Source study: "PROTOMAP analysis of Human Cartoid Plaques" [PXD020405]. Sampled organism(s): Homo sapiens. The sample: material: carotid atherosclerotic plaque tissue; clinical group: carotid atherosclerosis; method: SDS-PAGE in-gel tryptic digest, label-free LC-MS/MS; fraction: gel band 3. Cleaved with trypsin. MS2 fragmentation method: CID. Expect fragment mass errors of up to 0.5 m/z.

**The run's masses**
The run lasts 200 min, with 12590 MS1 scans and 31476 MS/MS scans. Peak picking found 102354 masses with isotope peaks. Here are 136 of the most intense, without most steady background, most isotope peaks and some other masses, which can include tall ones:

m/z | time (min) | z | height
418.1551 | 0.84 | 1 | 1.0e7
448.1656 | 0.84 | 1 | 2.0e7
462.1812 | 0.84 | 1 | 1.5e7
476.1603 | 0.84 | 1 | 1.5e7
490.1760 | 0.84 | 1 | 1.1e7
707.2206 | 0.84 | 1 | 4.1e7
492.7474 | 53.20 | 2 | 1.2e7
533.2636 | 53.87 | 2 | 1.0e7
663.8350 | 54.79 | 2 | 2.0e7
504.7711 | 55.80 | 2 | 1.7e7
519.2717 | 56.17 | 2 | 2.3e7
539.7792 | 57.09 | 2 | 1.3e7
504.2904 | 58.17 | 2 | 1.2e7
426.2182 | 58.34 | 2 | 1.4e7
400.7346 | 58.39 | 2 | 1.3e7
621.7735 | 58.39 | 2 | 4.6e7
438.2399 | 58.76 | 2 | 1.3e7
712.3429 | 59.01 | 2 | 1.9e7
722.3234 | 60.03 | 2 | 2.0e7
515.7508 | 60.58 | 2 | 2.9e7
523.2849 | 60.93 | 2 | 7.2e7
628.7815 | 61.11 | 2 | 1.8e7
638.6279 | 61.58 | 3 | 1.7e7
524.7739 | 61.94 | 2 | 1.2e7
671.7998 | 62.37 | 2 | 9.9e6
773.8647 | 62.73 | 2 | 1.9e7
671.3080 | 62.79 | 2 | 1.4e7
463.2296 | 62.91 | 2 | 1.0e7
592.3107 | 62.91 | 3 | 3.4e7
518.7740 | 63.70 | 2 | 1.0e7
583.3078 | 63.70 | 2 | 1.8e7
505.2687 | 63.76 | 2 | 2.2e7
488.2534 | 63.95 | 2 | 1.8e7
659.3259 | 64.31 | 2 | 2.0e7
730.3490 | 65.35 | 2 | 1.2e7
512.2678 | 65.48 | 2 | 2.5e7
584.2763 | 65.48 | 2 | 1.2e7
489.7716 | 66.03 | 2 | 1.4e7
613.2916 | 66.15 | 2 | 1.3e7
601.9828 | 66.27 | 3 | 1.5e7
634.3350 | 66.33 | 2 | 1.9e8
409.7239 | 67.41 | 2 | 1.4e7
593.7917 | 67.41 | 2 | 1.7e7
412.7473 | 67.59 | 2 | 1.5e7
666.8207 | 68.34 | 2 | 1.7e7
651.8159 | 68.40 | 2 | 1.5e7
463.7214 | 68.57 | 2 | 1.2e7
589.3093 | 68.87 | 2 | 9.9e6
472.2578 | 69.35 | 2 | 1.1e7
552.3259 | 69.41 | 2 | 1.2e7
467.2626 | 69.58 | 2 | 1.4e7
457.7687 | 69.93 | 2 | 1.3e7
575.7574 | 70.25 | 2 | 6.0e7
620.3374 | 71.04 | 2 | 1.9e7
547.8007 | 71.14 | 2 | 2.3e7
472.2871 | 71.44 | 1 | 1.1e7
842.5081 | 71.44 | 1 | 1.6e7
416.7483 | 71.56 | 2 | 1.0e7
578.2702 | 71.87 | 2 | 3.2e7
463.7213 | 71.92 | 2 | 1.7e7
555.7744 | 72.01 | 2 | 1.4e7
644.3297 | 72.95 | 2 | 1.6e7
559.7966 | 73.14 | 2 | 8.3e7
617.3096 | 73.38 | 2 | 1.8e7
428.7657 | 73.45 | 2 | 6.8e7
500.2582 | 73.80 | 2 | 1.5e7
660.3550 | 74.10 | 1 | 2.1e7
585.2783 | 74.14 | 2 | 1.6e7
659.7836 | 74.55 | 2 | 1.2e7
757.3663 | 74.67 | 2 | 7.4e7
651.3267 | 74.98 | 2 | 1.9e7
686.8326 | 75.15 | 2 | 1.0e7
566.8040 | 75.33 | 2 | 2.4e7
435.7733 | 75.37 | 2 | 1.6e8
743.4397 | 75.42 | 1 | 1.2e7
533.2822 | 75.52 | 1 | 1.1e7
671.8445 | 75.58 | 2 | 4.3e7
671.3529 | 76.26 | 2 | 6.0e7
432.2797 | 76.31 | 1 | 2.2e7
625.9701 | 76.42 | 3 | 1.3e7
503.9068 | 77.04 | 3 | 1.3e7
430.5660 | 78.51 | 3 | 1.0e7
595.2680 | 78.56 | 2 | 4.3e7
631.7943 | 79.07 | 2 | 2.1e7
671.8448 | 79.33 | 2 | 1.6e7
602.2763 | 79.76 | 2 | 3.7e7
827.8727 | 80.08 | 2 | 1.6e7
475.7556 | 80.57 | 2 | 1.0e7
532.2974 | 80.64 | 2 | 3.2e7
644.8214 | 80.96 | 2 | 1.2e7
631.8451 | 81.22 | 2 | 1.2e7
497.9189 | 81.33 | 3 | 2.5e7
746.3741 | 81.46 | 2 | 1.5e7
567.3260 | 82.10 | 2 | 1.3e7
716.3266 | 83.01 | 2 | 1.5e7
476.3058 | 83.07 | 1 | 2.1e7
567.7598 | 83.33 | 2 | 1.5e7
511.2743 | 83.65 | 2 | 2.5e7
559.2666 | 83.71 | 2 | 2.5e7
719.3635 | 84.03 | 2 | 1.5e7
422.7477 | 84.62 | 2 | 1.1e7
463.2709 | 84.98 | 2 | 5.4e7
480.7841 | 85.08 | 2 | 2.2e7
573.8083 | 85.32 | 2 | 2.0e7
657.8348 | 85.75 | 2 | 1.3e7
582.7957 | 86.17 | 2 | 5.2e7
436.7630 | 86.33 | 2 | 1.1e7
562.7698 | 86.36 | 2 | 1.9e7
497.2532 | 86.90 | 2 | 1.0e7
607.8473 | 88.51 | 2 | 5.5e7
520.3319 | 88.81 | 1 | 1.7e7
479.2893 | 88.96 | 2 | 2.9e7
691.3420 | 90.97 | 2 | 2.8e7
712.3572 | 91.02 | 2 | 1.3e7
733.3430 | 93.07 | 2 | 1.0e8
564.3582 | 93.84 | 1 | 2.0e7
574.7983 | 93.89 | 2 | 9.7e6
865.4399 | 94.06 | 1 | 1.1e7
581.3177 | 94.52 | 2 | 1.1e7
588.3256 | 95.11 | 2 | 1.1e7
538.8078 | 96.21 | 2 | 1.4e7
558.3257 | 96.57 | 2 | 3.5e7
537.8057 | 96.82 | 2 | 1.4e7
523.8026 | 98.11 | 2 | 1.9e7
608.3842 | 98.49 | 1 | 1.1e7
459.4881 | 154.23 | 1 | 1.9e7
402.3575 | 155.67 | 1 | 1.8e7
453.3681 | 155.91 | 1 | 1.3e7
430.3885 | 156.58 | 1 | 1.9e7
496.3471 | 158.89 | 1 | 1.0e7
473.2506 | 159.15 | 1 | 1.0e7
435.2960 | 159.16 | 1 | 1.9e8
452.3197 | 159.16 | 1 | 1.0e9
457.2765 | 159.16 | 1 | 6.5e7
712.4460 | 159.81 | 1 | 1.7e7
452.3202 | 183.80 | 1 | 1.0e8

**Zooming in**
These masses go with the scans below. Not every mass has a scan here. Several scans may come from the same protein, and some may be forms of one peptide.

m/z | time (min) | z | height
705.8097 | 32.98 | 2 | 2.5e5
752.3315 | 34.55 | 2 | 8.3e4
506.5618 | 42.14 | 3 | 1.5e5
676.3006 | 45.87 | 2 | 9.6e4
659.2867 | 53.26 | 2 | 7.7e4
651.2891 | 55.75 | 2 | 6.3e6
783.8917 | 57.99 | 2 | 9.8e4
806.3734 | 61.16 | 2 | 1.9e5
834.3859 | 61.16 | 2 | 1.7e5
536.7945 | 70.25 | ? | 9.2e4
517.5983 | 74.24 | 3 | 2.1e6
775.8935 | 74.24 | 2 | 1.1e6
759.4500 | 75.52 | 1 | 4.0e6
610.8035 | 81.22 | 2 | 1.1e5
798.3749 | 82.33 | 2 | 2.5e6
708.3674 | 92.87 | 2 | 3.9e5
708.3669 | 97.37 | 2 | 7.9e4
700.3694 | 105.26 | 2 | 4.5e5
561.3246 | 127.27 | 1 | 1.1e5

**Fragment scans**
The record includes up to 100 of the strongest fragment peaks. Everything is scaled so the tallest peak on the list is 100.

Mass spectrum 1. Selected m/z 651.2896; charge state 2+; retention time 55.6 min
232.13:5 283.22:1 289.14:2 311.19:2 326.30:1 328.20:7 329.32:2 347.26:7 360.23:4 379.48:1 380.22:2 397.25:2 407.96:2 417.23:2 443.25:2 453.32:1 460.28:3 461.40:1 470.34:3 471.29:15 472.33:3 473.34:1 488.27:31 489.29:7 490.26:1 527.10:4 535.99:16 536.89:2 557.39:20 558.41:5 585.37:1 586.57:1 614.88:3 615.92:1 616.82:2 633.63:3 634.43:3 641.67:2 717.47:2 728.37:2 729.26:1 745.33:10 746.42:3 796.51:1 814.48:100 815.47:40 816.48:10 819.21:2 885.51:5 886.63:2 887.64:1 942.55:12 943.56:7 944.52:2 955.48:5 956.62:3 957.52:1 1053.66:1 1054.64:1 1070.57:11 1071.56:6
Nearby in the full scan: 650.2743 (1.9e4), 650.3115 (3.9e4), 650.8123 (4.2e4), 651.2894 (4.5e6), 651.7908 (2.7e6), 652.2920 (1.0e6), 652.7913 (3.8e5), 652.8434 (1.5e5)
Peptide call: AC[+57.0215]QGAPC[+57.0215]PIDGR
Confidence: secure
Interpreted peaks: 347.26 -> y3, 557.39 -> y5, 717.47 -> y6, 814.48 -> y7, 885.51 -> y8, 942.55 -> y9, 1070.57 -> y10, 535.99 -> y10^2, 360.23 -> b3, 488.27 -> b5, 585.37 -> b6, 745.33 -> b7, 955.48 -> b9, 470.34 -> b5-H2O, 471.29 -> b5-NH3, 472.33 -> b5-NH3+i, 489.29 -> b5+i, 558.41 -> y5+i, 746.42 -> b7+i, 815.47 -> y7+i, 886.63 -> y8+i, 943.56 -> y9+i, 956.62 -> b9+i, 1071.56 -> y10+i

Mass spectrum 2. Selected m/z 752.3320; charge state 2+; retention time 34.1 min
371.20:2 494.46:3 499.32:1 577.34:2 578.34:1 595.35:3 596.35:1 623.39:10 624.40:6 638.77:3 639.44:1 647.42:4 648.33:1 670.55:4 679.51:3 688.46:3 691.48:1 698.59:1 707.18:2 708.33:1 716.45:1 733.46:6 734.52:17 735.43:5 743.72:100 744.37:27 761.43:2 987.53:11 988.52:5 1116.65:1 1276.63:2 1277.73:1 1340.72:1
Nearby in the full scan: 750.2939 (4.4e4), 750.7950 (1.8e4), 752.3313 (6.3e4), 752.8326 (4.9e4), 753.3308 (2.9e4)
Peptide call: QVC[+57.0215]EPENPC[+57.0215]KDK
Confidence: secure
Interpreted peaks: 647.42 -> y5, 761.43 -> y6, 987.53 -> y8, 494.46 -> y8^2, 1276.63 -> y10, 638.77 -> y10^2, 688.46 -> y11^2, 371.20 -> b3-NH3, 499.32 -> b4-H2O, 743.72 -> parent-H2O^2, 648.33 -> y5+i, 988.52 -> y8+i, 1277.73 -> y10+i

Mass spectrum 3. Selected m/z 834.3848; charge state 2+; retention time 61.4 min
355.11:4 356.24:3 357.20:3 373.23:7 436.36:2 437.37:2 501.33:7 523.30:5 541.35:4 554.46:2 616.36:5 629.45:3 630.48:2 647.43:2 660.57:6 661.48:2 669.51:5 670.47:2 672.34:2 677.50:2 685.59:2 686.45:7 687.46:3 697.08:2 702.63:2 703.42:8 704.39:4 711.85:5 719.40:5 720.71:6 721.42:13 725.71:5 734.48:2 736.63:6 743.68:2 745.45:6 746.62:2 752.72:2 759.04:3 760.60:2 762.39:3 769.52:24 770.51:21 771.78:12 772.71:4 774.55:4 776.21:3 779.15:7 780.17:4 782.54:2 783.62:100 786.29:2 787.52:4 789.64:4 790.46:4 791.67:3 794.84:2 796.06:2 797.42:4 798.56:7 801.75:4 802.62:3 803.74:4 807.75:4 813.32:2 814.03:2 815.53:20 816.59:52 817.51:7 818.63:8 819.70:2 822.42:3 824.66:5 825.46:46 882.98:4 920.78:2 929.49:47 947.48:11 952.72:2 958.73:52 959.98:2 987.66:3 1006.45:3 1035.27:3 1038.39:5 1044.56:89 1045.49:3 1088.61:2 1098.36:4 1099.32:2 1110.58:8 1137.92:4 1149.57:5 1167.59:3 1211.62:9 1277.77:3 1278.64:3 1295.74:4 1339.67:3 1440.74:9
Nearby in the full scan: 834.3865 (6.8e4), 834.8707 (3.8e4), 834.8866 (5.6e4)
Peptide call: QVTQTYW[+15.9949]EDQPTR
Confidence: probable
Interpreted peaks: 373.23 -> y3, 501.33 -> y4, 616.36 -> y5, 745.45 -> y6, 947.48 -> y7, 1110.58 -> y8, 1211.62 -> y9, 1339.67 -> y10, 1440.74 -> y11, 721.42 -> b6, 1167.59 -> b9, 1295.74 -> b10, 929.49 -> y7-H2O, 541.35 -> b5-NH3, 703.42 -> b6-H2O, 1149.57 -> b9-H2O, 825.46 -> parent-H2O^2, 746.62 -> y6+i

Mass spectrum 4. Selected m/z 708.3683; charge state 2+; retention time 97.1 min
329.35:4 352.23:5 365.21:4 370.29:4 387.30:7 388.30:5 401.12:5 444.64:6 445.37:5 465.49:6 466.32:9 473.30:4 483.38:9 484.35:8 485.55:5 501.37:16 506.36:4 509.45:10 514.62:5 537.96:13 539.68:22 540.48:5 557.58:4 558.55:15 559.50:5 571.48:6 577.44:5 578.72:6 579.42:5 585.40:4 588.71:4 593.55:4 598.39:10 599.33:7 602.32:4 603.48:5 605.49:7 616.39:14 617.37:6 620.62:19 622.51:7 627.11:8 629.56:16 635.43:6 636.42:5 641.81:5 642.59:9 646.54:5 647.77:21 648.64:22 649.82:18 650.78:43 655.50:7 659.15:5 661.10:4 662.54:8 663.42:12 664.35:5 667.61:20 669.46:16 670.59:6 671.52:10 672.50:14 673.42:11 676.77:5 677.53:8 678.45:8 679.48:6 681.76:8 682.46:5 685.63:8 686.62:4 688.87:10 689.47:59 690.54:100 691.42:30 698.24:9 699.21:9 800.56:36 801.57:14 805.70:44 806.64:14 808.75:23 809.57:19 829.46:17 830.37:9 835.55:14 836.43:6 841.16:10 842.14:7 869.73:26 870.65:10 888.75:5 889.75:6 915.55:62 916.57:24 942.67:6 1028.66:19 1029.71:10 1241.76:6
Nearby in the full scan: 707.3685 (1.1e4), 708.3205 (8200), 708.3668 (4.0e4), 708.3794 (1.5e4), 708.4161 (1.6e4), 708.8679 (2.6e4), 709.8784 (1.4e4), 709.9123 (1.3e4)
Peptide call: GTTQIDPNW[+15.9949]VIR
Confidence: uncertain
Also possible: GTTQIDP[+15.9949]NWVIR - outside chance
Localization is not certain.
Interpreted peaks (first sequence): 387.30 -> y3, 800.56 -> y6, 915.55 -> y7, 1028.66 -> y8, 629.56 -> y10^2, 388.30 -> b4, 501.37 -> b5, 616.39 -> b6, 1241.76 -> b11, 571.48 -> y4-H2O, 483.38 -> b5-H2O, 598.39 -> b6-H2O, 473.30 -> a5, 617.37 -> b6+i, 801.57 -> y6+i, 916.57 -> y7+i, 1029.71 -> y8+i

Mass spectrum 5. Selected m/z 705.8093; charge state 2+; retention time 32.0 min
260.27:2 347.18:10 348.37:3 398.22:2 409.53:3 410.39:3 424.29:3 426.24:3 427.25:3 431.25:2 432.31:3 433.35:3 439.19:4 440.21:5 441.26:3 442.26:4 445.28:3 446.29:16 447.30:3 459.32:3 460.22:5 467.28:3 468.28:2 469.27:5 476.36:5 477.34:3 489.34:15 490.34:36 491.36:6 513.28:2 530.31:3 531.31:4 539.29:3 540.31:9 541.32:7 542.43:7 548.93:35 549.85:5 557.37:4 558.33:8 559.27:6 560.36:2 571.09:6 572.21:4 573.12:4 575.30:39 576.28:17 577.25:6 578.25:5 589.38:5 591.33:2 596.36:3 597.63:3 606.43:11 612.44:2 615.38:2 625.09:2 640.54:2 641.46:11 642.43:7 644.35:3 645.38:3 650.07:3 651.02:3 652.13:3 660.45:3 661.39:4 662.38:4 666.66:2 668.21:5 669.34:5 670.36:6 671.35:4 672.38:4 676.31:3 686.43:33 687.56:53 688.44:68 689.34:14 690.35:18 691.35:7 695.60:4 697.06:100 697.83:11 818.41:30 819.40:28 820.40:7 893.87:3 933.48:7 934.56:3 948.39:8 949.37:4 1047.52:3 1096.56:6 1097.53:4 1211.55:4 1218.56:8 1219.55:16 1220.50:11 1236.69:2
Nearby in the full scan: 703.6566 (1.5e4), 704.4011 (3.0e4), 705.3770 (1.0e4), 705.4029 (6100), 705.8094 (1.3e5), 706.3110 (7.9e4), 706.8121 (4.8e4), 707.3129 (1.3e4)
Peptide call: QADYDKDEVGDR
Confidence: secure
Interpreted peaks: 347.18 -> y3, 446.29 -> y4, 575.30 -> y5, 690.35 -> y6, 818.41 -> y7, 933.48 -> y8, 1096.56 -> y9, 548.93 -> y9^2, 1211.55 -> y10, 606.43 -> y10^2, 558.33 -> y5-NH3, 672.38 -> y6-H2O, 460.22 -> b4-H2O, 948.39 -> b8-NH3, 1047.52 -> b9-NH3, 1218.56 -> b11-H2O, 1219.55 -> b11-NH3, 697.06 -> parent-H2O^2, 447.30 -> y4+i, 691.35 -> y6+i, 934.56 -> y8+i, 949.37 -> b8-NH3+i, 1097.53 -> y9+i, 1220.50 -> b11-NH3+i

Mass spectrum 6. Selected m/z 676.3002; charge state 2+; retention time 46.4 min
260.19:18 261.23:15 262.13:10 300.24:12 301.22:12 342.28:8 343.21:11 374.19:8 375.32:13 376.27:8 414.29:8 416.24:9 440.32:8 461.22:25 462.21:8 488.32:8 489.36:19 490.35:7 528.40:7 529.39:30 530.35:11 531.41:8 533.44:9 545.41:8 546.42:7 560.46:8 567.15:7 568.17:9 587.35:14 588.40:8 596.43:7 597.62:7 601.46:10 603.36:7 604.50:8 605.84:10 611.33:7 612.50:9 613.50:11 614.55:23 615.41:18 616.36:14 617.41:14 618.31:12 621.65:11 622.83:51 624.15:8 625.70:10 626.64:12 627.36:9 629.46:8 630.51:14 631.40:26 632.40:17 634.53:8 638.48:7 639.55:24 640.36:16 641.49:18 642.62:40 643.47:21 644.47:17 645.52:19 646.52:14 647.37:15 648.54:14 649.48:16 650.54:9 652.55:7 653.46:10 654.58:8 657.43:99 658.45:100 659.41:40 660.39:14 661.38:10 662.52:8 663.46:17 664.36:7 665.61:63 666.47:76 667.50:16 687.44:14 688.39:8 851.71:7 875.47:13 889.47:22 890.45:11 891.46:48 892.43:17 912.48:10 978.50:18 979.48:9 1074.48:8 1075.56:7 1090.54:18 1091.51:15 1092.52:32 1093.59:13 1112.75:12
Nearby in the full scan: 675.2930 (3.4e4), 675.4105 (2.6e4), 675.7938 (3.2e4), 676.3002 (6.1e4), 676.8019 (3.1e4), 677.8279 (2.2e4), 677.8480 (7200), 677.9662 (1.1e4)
Peptide call: no peptide assigned

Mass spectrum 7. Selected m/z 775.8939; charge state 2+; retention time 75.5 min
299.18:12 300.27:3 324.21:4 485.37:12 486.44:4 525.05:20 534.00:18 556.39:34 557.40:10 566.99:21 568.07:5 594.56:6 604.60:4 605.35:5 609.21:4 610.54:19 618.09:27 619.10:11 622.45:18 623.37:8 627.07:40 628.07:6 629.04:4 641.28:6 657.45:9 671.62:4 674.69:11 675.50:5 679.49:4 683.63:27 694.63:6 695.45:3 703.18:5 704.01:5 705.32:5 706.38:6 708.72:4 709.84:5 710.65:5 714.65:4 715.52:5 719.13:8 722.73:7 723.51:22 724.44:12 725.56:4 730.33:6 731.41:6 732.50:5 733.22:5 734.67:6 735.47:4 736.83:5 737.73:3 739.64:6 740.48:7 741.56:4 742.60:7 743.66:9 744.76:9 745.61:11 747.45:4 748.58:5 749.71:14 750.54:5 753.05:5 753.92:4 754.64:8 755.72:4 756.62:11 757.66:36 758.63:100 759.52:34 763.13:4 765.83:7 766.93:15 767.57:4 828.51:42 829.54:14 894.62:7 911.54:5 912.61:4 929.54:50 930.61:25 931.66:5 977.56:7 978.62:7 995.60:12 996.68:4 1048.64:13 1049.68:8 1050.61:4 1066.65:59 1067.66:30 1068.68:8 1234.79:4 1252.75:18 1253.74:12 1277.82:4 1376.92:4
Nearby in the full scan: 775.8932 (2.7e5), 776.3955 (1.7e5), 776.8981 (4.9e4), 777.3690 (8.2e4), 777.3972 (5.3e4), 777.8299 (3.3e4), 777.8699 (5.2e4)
Peptide call: NALWHTGNTPGQVR
Confidence: secure
Interpreted peaks: 556.39 -> y5, 657.45 -> y6, 828.51 -> y8, 929.54 -> y9, 1066.65 -> y10, 534.00 -> y10^2, 1252.75 -> y11, 627.07 -> y11^2, 683.63 -> y12^2, 719.13 -> y13^2, 299.18 -> b3, 485.37 -> b4, 622.45 -> b5, 723.51 -> b6, 894.62 -> b8, 995.60 -> b9, 1277.82 -> b12, 1376.92 -> b13, 911.54 -> y9-H2O, 1048.64 -> y10-H2O, 525.05 -> y10-H2O^2, 1234.79 -> y11-H2O, 618.09 -> y11-H2O^2, 674.69 -> y12-H2O^2, 605.35 -> b5-NH3, 706.38 -> b6-NH3, 977.56 -> b9-H2O, 978.62 -> b9-NH3, 766.93 -> parent-H2O^2, 486.44 -> b4+i, 557.40 -> y5+i, 623.37 -> b5+i, 724.44 -> b6+i, 829.54 -> y8+i, 930.61 -> y9+i, 996.68 -> b9+i, 1067.66 -> y10+i, 1253.74 -> y11+i

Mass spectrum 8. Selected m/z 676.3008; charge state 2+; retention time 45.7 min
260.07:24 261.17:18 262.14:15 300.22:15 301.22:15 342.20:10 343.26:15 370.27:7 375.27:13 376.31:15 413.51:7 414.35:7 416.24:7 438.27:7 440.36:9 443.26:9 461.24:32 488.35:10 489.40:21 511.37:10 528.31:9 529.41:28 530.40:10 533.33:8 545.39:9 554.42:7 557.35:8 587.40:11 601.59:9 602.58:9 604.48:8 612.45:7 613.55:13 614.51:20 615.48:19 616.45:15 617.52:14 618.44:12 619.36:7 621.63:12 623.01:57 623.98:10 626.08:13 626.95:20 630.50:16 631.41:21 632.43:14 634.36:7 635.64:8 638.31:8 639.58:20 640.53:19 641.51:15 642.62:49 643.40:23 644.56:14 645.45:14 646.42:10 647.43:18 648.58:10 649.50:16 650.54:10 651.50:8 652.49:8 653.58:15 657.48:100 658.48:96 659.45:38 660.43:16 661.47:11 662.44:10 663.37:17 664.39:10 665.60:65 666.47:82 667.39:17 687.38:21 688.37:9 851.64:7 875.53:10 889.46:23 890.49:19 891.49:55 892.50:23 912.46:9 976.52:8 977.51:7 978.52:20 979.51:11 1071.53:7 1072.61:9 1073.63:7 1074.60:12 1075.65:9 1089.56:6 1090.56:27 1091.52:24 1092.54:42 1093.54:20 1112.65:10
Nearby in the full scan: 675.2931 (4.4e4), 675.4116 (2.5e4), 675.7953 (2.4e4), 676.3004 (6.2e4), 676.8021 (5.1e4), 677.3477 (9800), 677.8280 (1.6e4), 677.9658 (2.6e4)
Peptide call: no reliable match

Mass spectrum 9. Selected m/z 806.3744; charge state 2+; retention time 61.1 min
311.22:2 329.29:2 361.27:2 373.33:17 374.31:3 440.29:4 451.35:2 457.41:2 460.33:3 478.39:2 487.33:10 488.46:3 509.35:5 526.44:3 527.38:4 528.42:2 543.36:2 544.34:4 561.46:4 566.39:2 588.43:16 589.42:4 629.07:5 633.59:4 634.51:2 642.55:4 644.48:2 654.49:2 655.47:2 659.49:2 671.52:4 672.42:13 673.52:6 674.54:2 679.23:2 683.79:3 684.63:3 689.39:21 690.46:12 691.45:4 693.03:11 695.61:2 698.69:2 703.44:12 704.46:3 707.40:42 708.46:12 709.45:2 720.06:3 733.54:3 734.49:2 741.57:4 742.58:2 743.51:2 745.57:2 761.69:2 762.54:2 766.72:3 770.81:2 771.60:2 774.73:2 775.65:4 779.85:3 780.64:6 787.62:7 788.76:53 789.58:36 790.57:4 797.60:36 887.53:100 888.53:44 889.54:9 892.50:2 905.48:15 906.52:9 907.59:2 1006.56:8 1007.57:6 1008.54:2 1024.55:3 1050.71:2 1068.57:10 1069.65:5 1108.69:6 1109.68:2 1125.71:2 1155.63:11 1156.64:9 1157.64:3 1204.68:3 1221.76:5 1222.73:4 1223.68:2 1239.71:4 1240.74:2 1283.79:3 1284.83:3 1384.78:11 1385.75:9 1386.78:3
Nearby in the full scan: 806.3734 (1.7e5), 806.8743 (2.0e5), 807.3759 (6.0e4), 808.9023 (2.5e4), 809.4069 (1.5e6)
Peptide call: QVTQSYW[+15.9949]DTNPTR
Confidence: probable
Interpreted peaks: 373.33 -> y3, 487.33 -> y4, 588.43 -> y5, 703.44 -> y6, 905.48 -> y7, 1068.57 -> y8, 1155.63 -> y9, 1283.79 -> y10, 1384.78 -> y11, 693.03 -> y11^2, 329.29 -> b3, 544.34 -> b5, 707.40 -> b6, 1024.55 -> b8, 1239.71 -> b10, 887.53 -> y7-H2O, 311.22 -> b3-H2O, 440.29 -> b4-NH3, 526.44 -> b5-H2O, 527.38 -> b5-NH3, 689.39 -> b6-H2O, 892.50 -> b7-NH3, 1006.56 -> b8-H2O, 797.60 -> parent-H2O^2, 374.31 -> y3+i, 488.46 -> y4+i, 589.42 -> y5+i, 690.46 -> b6-H2O+i, 704.46 -> y6+i, 708.46 -> b6+i, 888.53 -> y7-H2O+i, 906.52 -> y7+i, 1069.65 -> y8+i, 1156.64 -> y9+i, 1240.74 -> b10+i, 1284.83 -> y10+i, 1385.75 -> y11+i

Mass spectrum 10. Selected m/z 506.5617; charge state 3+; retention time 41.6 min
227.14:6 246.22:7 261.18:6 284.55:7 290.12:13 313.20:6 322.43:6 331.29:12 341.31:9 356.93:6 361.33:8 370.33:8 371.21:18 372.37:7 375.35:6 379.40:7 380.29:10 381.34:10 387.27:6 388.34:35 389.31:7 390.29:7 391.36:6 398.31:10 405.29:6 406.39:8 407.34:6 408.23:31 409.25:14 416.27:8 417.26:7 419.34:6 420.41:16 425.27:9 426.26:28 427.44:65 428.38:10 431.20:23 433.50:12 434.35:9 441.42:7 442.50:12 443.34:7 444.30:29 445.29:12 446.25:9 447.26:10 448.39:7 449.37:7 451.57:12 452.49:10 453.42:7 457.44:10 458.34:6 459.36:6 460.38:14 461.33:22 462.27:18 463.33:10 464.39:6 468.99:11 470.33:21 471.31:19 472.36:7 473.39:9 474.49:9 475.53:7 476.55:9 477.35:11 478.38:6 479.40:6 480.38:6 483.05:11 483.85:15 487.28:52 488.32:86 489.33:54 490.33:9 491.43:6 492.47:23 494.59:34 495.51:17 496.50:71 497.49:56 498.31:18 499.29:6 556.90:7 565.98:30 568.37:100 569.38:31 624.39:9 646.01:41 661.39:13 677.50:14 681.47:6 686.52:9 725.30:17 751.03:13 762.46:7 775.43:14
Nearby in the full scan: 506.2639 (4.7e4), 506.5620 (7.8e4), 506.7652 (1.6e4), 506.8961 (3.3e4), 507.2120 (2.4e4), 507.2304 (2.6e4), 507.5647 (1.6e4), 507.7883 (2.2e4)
Peptide call: QVC[+57.0215]EPENPC[+71.0371]KDK
Confidence: uncertain
Interpreted peaks: 390.29 -> y3, 661.39 -> y5, 775.43 -> y6, 565.98 -> y9^2, 646.01 -> y10^2, 388.34 -> y6^2 or b3, 686.52 -> b11^2 or y11-H2O^2

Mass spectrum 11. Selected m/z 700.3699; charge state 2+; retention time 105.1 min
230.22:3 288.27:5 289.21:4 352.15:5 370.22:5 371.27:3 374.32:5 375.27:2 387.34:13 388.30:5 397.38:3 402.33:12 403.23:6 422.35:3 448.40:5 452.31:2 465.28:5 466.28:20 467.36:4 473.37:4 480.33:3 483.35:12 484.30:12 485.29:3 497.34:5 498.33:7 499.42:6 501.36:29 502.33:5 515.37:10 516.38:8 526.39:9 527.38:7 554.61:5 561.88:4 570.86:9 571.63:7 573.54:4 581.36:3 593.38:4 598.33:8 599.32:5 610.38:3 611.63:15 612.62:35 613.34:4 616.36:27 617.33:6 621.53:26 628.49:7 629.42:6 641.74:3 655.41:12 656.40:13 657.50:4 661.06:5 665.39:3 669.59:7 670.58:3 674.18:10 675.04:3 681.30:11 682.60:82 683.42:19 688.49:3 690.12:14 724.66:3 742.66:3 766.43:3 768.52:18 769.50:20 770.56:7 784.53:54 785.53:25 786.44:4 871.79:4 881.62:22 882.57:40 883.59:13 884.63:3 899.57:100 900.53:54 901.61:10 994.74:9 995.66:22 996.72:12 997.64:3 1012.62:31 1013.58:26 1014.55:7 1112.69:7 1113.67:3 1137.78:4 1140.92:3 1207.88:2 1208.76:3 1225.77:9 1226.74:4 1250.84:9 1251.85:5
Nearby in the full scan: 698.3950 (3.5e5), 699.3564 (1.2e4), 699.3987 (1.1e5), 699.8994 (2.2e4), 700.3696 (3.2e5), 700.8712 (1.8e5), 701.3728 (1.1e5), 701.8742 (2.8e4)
Peptide call: GTTQIDPNWVIR
Confidence: secure
Interpreted peaks: 288.27 -> y2, 387.34 -> y3, 573.54 -> y4, 784.53 -> y6, 899.57 -> y7, 1012.62 -> y8, 570.86 -> y9^2, 621.53 -> y10^2, 501.36 -> b5, 616.36 -> b6, 1013.58 -> b9, 1112.69 -> b10, 1225.77 -> b11, 881.62 -> y7-H2O, 612.62 -> y10-H2O^2, 483.35 -> b5-H2O, 484.30 -> b5-NH3, 598.33 -> b6-H2O, 473.37 -> a5, 995.66 -> y8-NH3 or b9-H2O, 485.29 -> b5-NH3+i, 502.33 -> b5+i, 617.33 -> b6+i, 785.53 -> y6+i, 900.53 -> y7+i, 1014.55 -> b9+i, 1113.67 -> b10+i, 1226.74 -> b11+i

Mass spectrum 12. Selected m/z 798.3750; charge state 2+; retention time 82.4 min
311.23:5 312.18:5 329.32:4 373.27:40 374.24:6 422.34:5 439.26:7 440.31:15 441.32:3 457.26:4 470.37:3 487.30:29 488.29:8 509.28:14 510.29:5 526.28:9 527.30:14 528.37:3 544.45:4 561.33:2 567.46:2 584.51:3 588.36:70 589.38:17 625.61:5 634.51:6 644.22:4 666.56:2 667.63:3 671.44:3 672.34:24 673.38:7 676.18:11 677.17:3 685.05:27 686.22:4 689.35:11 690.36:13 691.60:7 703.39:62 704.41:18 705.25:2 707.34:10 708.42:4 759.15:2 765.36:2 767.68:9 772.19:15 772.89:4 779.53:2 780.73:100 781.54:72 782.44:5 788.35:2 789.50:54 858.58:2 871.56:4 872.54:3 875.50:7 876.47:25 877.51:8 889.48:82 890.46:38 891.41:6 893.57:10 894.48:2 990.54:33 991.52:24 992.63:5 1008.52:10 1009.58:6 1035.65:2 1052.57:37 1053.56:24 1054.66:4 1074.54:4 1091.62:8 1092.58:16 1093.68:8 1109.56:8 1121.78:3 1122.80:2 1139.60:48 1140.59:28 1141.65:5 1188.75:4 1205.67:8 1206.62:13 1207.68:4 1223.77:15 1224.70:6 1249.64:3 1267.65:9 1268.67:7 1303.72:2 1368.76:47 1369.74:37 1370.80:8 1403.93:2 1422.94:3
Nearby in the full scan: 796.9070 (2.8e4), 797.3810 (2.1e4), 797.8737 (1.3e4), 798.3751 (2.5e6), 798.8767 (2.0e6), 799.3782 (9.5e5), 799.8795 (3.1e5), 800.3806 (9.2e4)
Compared with scan 9, the neutral mass is about 16.00 Da lighter. Recurring here: that scan's b3, b5, b6, y3, y4, y5 and y6. Shifted by that mass: that scan's b8 to 1008.52, y7 to 889.48, y8 to 1052.57, y9 to 1139.60, y10 to 1267.65.
Peptide call: QVTQSYWDTNPTR
Confidence: secure
Interpreted peaks: 373.27 -> y3, 487.30 -> y4, 588.36 -> y5, 703.39 -> y6, 889.48 -> y7, 1052.57 -> y8, 1139.60 -> y9, 1267.65 -> y10, 1368.76 -> y11, 685.05 -> y11^2, 329.32 -> b3, 457.26 -> b4, 544.45 -> b5, 707.34 -> b6, 893.57 -> b7, 1008.52 -> b8, 1109.56 -> b9, 470.37 -> y4-NH3, 871.56 -> y7-H2O, 1249.64 -> y10-H2O, 311.23 -> b3-H2O, 312.18 -> b3-NH3, 439.26 -> b4-H2O, 440.31 -> b4-NH3, 526.28 -> b5-H2O, 527.30 -> b5-NH3, 689.35 -> b6-H2O, 690.36 -> b6-NH3, 875.50 -> b7-H2O, 876.47 -> b7-NH3, 990.54 -> b8-H2O, 1091.62 -> b9-H2O, 1092.58 -> b9-NH3, 1205.67 -> b10-H2O, 1206.62 -> b10-NH3, 789.50 -> parent-H2O^2, 374.24 -> y3+i, 441.32 -> b4-NH3+i, 488.29 -> y4+i, 528.37 -> b5-NH3+i, 589.38 -> y5+i, 704.41 -> y6+i, 708.42 -> b6+i, 877.51 -> b7-NH3+i, 890.46 -> y7+i, 894.48 -> b7+i, 1009.58 -> b8+i, 1053.56 -> y8+i, 1093.68 -> b9-NH3+i, 1140.59 -> y9+i, 1207.68 -> b10-NH3+i, 1268.67 -> y10+i, 1369.74 -> y11+i

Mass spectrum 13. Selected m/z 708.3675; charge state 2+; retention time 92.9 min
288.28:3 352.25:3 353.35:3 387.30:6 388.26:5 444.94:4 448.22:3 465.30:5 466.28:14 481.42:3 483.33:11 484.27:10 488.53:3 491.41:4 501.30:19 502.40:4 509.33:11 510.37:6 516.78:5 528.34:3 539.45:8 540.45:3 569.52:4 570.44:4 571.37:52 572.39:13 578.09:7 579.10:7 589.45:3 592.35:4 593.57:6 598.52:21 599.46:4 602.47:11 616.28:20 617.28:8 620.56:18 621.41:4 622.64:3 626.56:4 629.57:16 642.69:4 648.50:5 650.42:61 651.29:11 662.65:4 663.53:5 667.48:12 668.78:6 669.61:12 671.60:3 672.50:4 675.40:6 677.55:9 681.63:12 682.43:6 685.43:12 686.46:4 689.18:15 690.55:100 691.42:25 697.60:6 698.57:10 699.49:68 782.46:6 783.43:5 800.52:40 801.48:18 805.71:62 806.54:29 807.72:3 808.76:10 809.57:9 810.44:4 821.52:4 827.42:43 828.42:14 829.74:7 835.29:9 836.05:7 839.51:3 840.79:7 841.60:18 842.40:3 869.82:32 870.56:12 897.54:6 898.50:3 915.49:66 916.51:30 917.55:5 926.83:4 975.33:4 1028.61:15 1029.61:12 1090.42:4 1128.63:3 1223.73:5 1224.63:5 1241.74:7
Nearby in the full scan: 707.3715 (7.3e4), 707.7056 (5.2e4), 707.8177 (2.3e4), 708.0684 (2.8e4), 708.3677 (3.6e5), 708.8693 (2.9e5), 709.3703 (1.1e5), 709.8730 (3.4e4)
Relative to scan 11, the neutral mass is about 16.00 Da heavier. The peaks in common include scan 11's b5, b6, y2 and y3. Moved by the same mass: scan 11's b10 to 1128.63, b11 to 1241.74, y4 to 589.45, y6 to 800.52, y7 to 915.49.
Peptide call: GTTQIDPNW[+15.9949]VIR
Confidence: favoured
Interpreted peaks: 288.28 -> y2, 387.30 -> y3, 589.45 -> y4, 800.52 -> y6, 915.49 -> y7, 1028.61 -> y8, 629.57 -> y10^2, 388.26 -> b4, 501.30 -> b5, 616.28 -> b6, 827.42 -> b8, 1128.63 -> b10, 1241.74 -> b11, 571.37 -> y4-H2O, 685.43 -> y5-H2O, 782.46 -> y6-H2O, 897.54 -> y7-H2O, 483.33 -> b5-H2O, 1223.73 -> b11-H2O, 1224.63 -> b11-NH3, 699.49 -> parent-H2O^2, 502.40 -> b5+i, 617.28 -> b6+i, 801.48 -> y6+i, 828.42 -> b8+i, 916.51 -> y7+i, 1029.61 -> y8+i

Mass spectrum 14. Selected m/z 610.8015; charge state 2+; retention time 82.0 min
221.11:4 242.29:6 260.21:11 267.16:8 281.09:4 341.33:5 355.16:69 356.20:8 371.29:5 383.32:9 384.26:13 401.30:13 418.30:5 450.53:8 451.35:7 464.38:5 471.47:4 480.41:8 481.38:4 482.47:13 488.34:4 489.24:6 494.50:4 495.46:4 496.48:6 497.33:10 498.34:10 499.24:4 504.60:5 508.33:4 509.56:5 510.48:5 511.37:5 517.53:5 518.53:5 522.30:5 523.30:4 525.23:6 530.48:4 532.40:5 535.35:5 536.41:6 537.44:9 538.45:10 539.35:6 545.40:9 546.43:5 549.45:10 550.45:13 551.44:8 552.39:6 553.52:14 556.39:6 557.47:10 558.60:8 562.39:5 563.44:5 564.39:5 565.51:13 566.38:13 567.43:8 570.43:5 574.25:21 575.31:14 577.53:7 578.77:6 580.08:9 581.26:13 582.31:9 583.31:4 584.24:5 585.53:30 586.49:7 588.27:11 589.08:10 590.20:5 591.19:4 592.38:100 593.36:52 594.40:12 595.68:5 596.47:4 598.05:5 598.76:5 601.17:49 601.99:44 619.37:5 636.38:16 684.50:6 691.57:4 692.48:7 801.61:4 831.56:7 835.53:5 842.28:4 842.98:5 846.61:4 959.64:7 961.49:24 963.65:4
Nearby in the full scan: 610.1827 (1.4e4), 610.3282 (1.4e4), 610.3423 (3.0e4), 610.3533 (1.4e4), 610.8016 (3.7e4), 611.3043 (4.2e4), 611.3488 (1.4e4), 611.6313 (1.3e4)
Peptide call: NFQM[+15.9949]VPLDP[+15.9949]K
Confidence: favoured
Interpreted peaks: 260.21 -> y2, 488.34 -> y4, 585.53 -> y5, 684.50 -> y6, 831.56 -> y7, 959.64 -> y8, 537.44 -> b4, 636.38 -> b5, 846.61 -> b7, 961.49 -> b8, 619.37 -> b5-NH3, 586.49 -> y5+i

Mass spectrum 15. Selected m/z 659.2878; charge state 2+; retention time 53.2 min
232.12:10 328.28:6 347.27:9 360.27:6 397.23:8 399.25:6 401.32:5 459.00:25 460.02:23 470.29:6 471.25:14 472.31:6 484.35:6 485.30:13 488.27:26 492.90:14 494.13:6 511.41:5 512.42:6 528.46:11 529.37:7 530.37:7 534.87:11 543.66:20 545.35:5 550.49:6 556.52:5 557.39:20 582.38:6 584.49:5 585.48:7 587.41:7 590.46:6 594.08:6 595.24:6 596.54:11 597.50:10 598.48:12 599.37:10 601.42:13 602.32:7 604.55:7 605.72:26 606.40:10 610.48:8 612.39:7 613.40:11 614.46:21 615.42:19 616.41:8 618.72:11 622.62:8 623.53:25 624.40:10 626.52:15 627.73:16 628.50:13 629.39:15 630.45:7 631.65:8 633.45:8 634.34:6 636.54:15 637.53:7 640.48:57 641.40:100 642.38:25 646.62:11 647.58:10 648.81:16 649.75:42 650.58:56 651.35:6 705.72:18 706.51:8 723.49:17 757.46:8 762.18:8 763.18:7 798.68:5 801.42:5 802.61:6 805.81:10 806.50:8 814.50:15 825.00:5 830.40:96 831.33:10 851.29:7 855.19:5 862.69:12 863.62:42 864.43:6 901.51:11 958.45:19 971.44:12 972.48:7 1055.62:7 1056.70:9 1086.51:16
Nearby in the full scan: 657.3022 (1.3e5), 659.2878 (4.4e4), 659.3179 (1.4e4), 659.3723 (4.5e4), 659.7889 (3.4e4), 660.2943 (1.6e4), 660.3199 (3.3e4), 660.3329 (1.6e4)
Compared with scan 1, this peptide measures about 16.00 Da heavier. Recurring here: that scan's b3, b5, y3 and y5. Moved by the same mass: scan 1's b6 to 601.42, b9 to 971.44, y7 to 830.40, y8 to 901.51, y9 to 958.45.
Peptide call: AC[+57.0215]QGAP[+15.9949]C[+57.0215]PIDGR
Confidence: favoured
Also possible: AC[+57.0215]QGAPC[+57.0215]P[+15.9949]IDGR - outside chance
Localization is not certain.
Interpreted peaks (first sequence): 347.27 -> y3, 557.39 -> y5, 830.40 -> y7, 901.51 -> y8, 958.45 -> y9, 360.27 -> b3, 488.27 -> b5, 601.42 -> b6, 971.44 -> b9, 399.25 -> b4-H2O, 470.29 -> b5-H2O, 471.25 -> b5-NH3, 232.12 -> b2 or y2, 1086.51 -> y10 or b10, 650.58 -> parent-H2O^2, 472.31 -> b5-NH3+i, 831.33 -> y7+i, 972.48 -> b9+i

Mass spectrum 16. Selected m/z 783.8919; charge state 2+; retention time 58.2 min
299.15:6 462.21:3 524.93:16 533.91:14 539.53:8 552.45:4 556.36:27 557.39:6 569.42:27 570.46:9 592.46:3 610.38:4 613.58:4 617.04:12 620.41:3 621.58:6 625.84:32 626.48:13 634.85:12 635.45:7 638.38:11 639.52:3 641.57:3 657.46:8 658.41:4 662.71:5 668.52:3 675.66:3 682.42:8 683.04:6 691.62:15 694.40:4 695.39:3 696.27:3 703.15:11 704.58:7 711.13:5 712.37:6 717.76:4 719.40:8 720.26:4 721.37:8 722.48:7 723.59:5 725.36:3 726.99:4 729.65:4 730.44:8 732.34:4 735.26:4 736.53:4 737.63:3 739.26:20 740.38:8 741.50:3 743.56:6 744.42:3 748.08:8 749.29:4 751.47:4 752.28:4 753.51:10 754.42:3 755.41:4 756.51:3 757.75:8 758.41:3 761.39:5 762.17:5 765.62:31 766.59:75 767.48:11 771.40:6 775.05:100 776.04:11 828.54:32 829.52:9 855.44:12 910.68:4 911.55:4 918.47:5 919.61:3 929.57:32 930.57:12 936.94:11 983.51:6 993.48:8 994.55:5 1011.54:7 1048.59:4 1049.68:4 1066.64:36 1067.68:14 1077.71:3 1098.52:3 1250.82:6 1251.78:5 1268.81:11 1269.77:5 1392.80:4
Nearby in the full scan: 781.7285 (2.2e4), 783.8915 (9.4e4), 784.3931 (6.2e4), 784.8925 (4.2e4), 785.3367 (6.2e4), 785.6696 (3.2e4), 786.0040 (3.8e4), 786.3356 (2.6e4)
Relative to scan 7, this peptide measures about 16.00 Da heavier. The peaks in common include that scan's y5, y6, y8, y9, y10 and y10^2. Shifted by that mass, divided by the ion's charge: that scan's b5 to 638.38, b9 to 1011.54, b13 to 1392.80, y11 to 1268.81, y11^2 to 634.85.
Peptide call: NALW[+15.9949]HTGNTPGQVR
Confidence: favoured
Interpreted peaks: 556.36 -> y5, 657.46 -> y6, 771.40 -> y7, 828.54 -> y8, 929.57 -> y9, 1066.64 -> y10, 533.91 -> y10^2, 1268.81 -> y11, 634.85 -> y11^2, 691.62 -> y12^2, 726.99 -> y13^2, 638.38 -> b5, 1011.54 -> b9, 1392.80 -> b13, 753.51 -> y7-H2O, 911.55 -> y9-H2O, 1048.59 -> y10-H2O, 1049.68 -> y10-NH3, 524.93 -> y10-H2O^2, 625.84 -> y11-H2O^2, 620.41 -> b5-H2O, 721.37 -> b6-H2O, 993.48 -> b9-H2O, 610.38 -> a5, 983.51 -> a9, 775.05 -> parent-H2O^2, 557.39 -> y5+i, 658.41 -> y6+i, 829.52 -> y8+i, 930.57 -> y9+i, 1067.68 -> y10+i, 1269.77 -> y11+i

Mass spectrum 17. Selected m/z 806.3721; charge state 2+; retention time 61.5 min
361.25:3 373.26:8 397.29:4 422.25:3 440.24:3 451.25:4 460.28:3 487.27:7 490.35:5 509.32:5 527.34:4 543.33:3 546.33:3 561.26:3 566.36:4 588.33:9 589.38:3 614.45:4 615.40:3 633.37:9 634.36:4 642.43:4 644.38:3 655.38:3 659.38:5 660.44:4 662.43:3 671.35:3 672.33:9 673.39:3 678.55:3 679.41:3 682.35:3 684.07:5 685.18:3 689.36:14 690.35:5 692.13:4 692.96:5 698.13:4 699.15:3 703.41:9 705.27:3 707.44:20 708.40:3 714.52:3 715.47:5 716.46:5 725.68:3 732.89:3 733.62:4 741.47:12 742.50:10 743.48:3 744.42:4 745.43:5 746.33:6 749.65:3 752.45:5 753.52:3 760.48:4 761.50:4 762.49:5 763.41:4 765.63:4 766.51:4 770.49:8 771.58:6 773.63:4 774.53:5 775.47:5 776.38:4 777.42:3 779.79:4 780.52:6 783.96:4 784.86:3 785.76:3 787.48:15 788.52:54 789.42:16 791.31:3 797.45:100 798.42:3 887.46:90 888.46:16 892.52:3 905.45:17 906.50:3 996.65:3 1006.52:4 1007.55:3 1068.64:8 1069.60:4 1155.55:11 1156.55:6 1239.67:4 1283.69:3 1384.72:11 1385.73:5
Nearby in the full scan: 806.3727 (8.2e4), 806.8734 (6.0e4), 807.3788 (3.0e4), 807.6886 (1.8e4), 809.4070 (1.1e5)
Same precursor as scan 9 and at about the same time. Shared peaks include scan 9's y3, y4, y5, y6, y7, y9, y10 and y11.
Peptide call: QVTQSYW[+15.9949]DTNPTR
Confidence: probable
Interpreted peaks: 373.26 -> y3, 487.27 -> y4, 588.33 -> y5, 703.41 -> y6, 905.45 -> y7, 1155.55 -> y9, 1283.69 -> y10, 1384.72 -> y11, 707.44 -> b6, 1239.67 -> b10, 887.46 -> y7-H2O, 633.37 -> y10-H2O^2, 440.24 -> b4-NH3, 527.34 -> b5-NH3, 689.36 -> b6-H2O, 892.52 -> b7-NH3, 1006.52 -> b8-H2O, 679.41 -> a6, 797.45 -> parent-H2O^2, 589.38 -> y5+i, 708.40 -> b6+i, 906.50 -> y7+i, 1156.55 -> y9+i, 1385.73 -> y11+i

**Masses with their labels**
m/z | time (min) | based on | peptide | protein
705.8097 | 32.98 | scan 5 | QADYDKDEVGDR | THBS2
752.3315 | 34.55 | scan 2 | QVC[+57.0215]EPENPC[+57.0215]KDK | THBS2
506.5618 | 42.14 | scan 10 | QVC[+57.0215]EPENPC[+71.0371]KDK (only a guess) | THBS2, if the peptide is right
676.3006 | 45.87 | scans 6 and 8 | no label | -
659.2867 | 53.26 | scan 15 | AC[+57.0215]QGAP[+15.9949]C[+57.0215]PIDGR (uncertain) | THBS2, if the peptide is right
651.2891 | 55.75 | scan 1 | AC[+57.0215]QGAPC[+57.0215]PIDGR | THBS2
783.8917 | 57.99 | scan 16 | NALW[+15.9949]HTGNTPGQVR (uncertain) | THBS1 (or a close relative), if the peptide is right
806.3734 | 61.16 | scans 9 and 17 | QVTQSYW[+15.9949]DTNPTR | THBS1
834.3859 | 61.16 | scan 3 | QVTQTYW[+15.9949]EDQPTR | THBS2
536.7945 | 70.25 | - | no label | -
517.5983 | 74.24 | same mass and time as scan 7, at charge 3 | NALWHTGNTPGQVR | THBS1 (or a close relative)
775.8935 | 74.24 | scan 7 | NALWHTGNTPGQVR | THBS1 (or a close relative)
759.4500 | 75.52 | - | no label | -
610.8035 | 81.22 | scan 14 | NFQM[+15.9949]VPLDP[+15.9949]K (uncertain) | THBS2, if the peptide is right
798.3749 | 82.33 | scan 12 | QVTQSYWDTNPTR | THBS1
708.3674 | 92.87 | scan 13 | GTTQIDPNW[+15.9949]VIR (uncertain) | THBS2, if the peptide is right
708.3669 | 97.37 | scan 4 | GTTQIDPNW[+15.9949]VIR (only a guess) | THBS2, if the peptide is right
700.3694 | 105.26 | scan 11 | GTTQIDPNWVIR | THBS2
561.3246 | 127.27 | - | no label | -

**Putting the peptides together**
- Scans 1, 2, 3, 5 and 11: 5 peptides of Thrombospondin-2 (THBS2, P35442). These scans cover residues 485-496, 644-655, 764-775, 971-982 and 1044-1056 of its 1172 residues. Scans 4, 10, 13, 14 and 15 may belong here too.
- Scans 7, 9, 12 and 17: 2 peptides of Thrombospondin-1 (THBS1, P07996). These scans cover residues 1042-1054 and 1078-1091 of its 1170 residues. 1 of the peptides could also come from a close relative. Scan 16 may belong here too.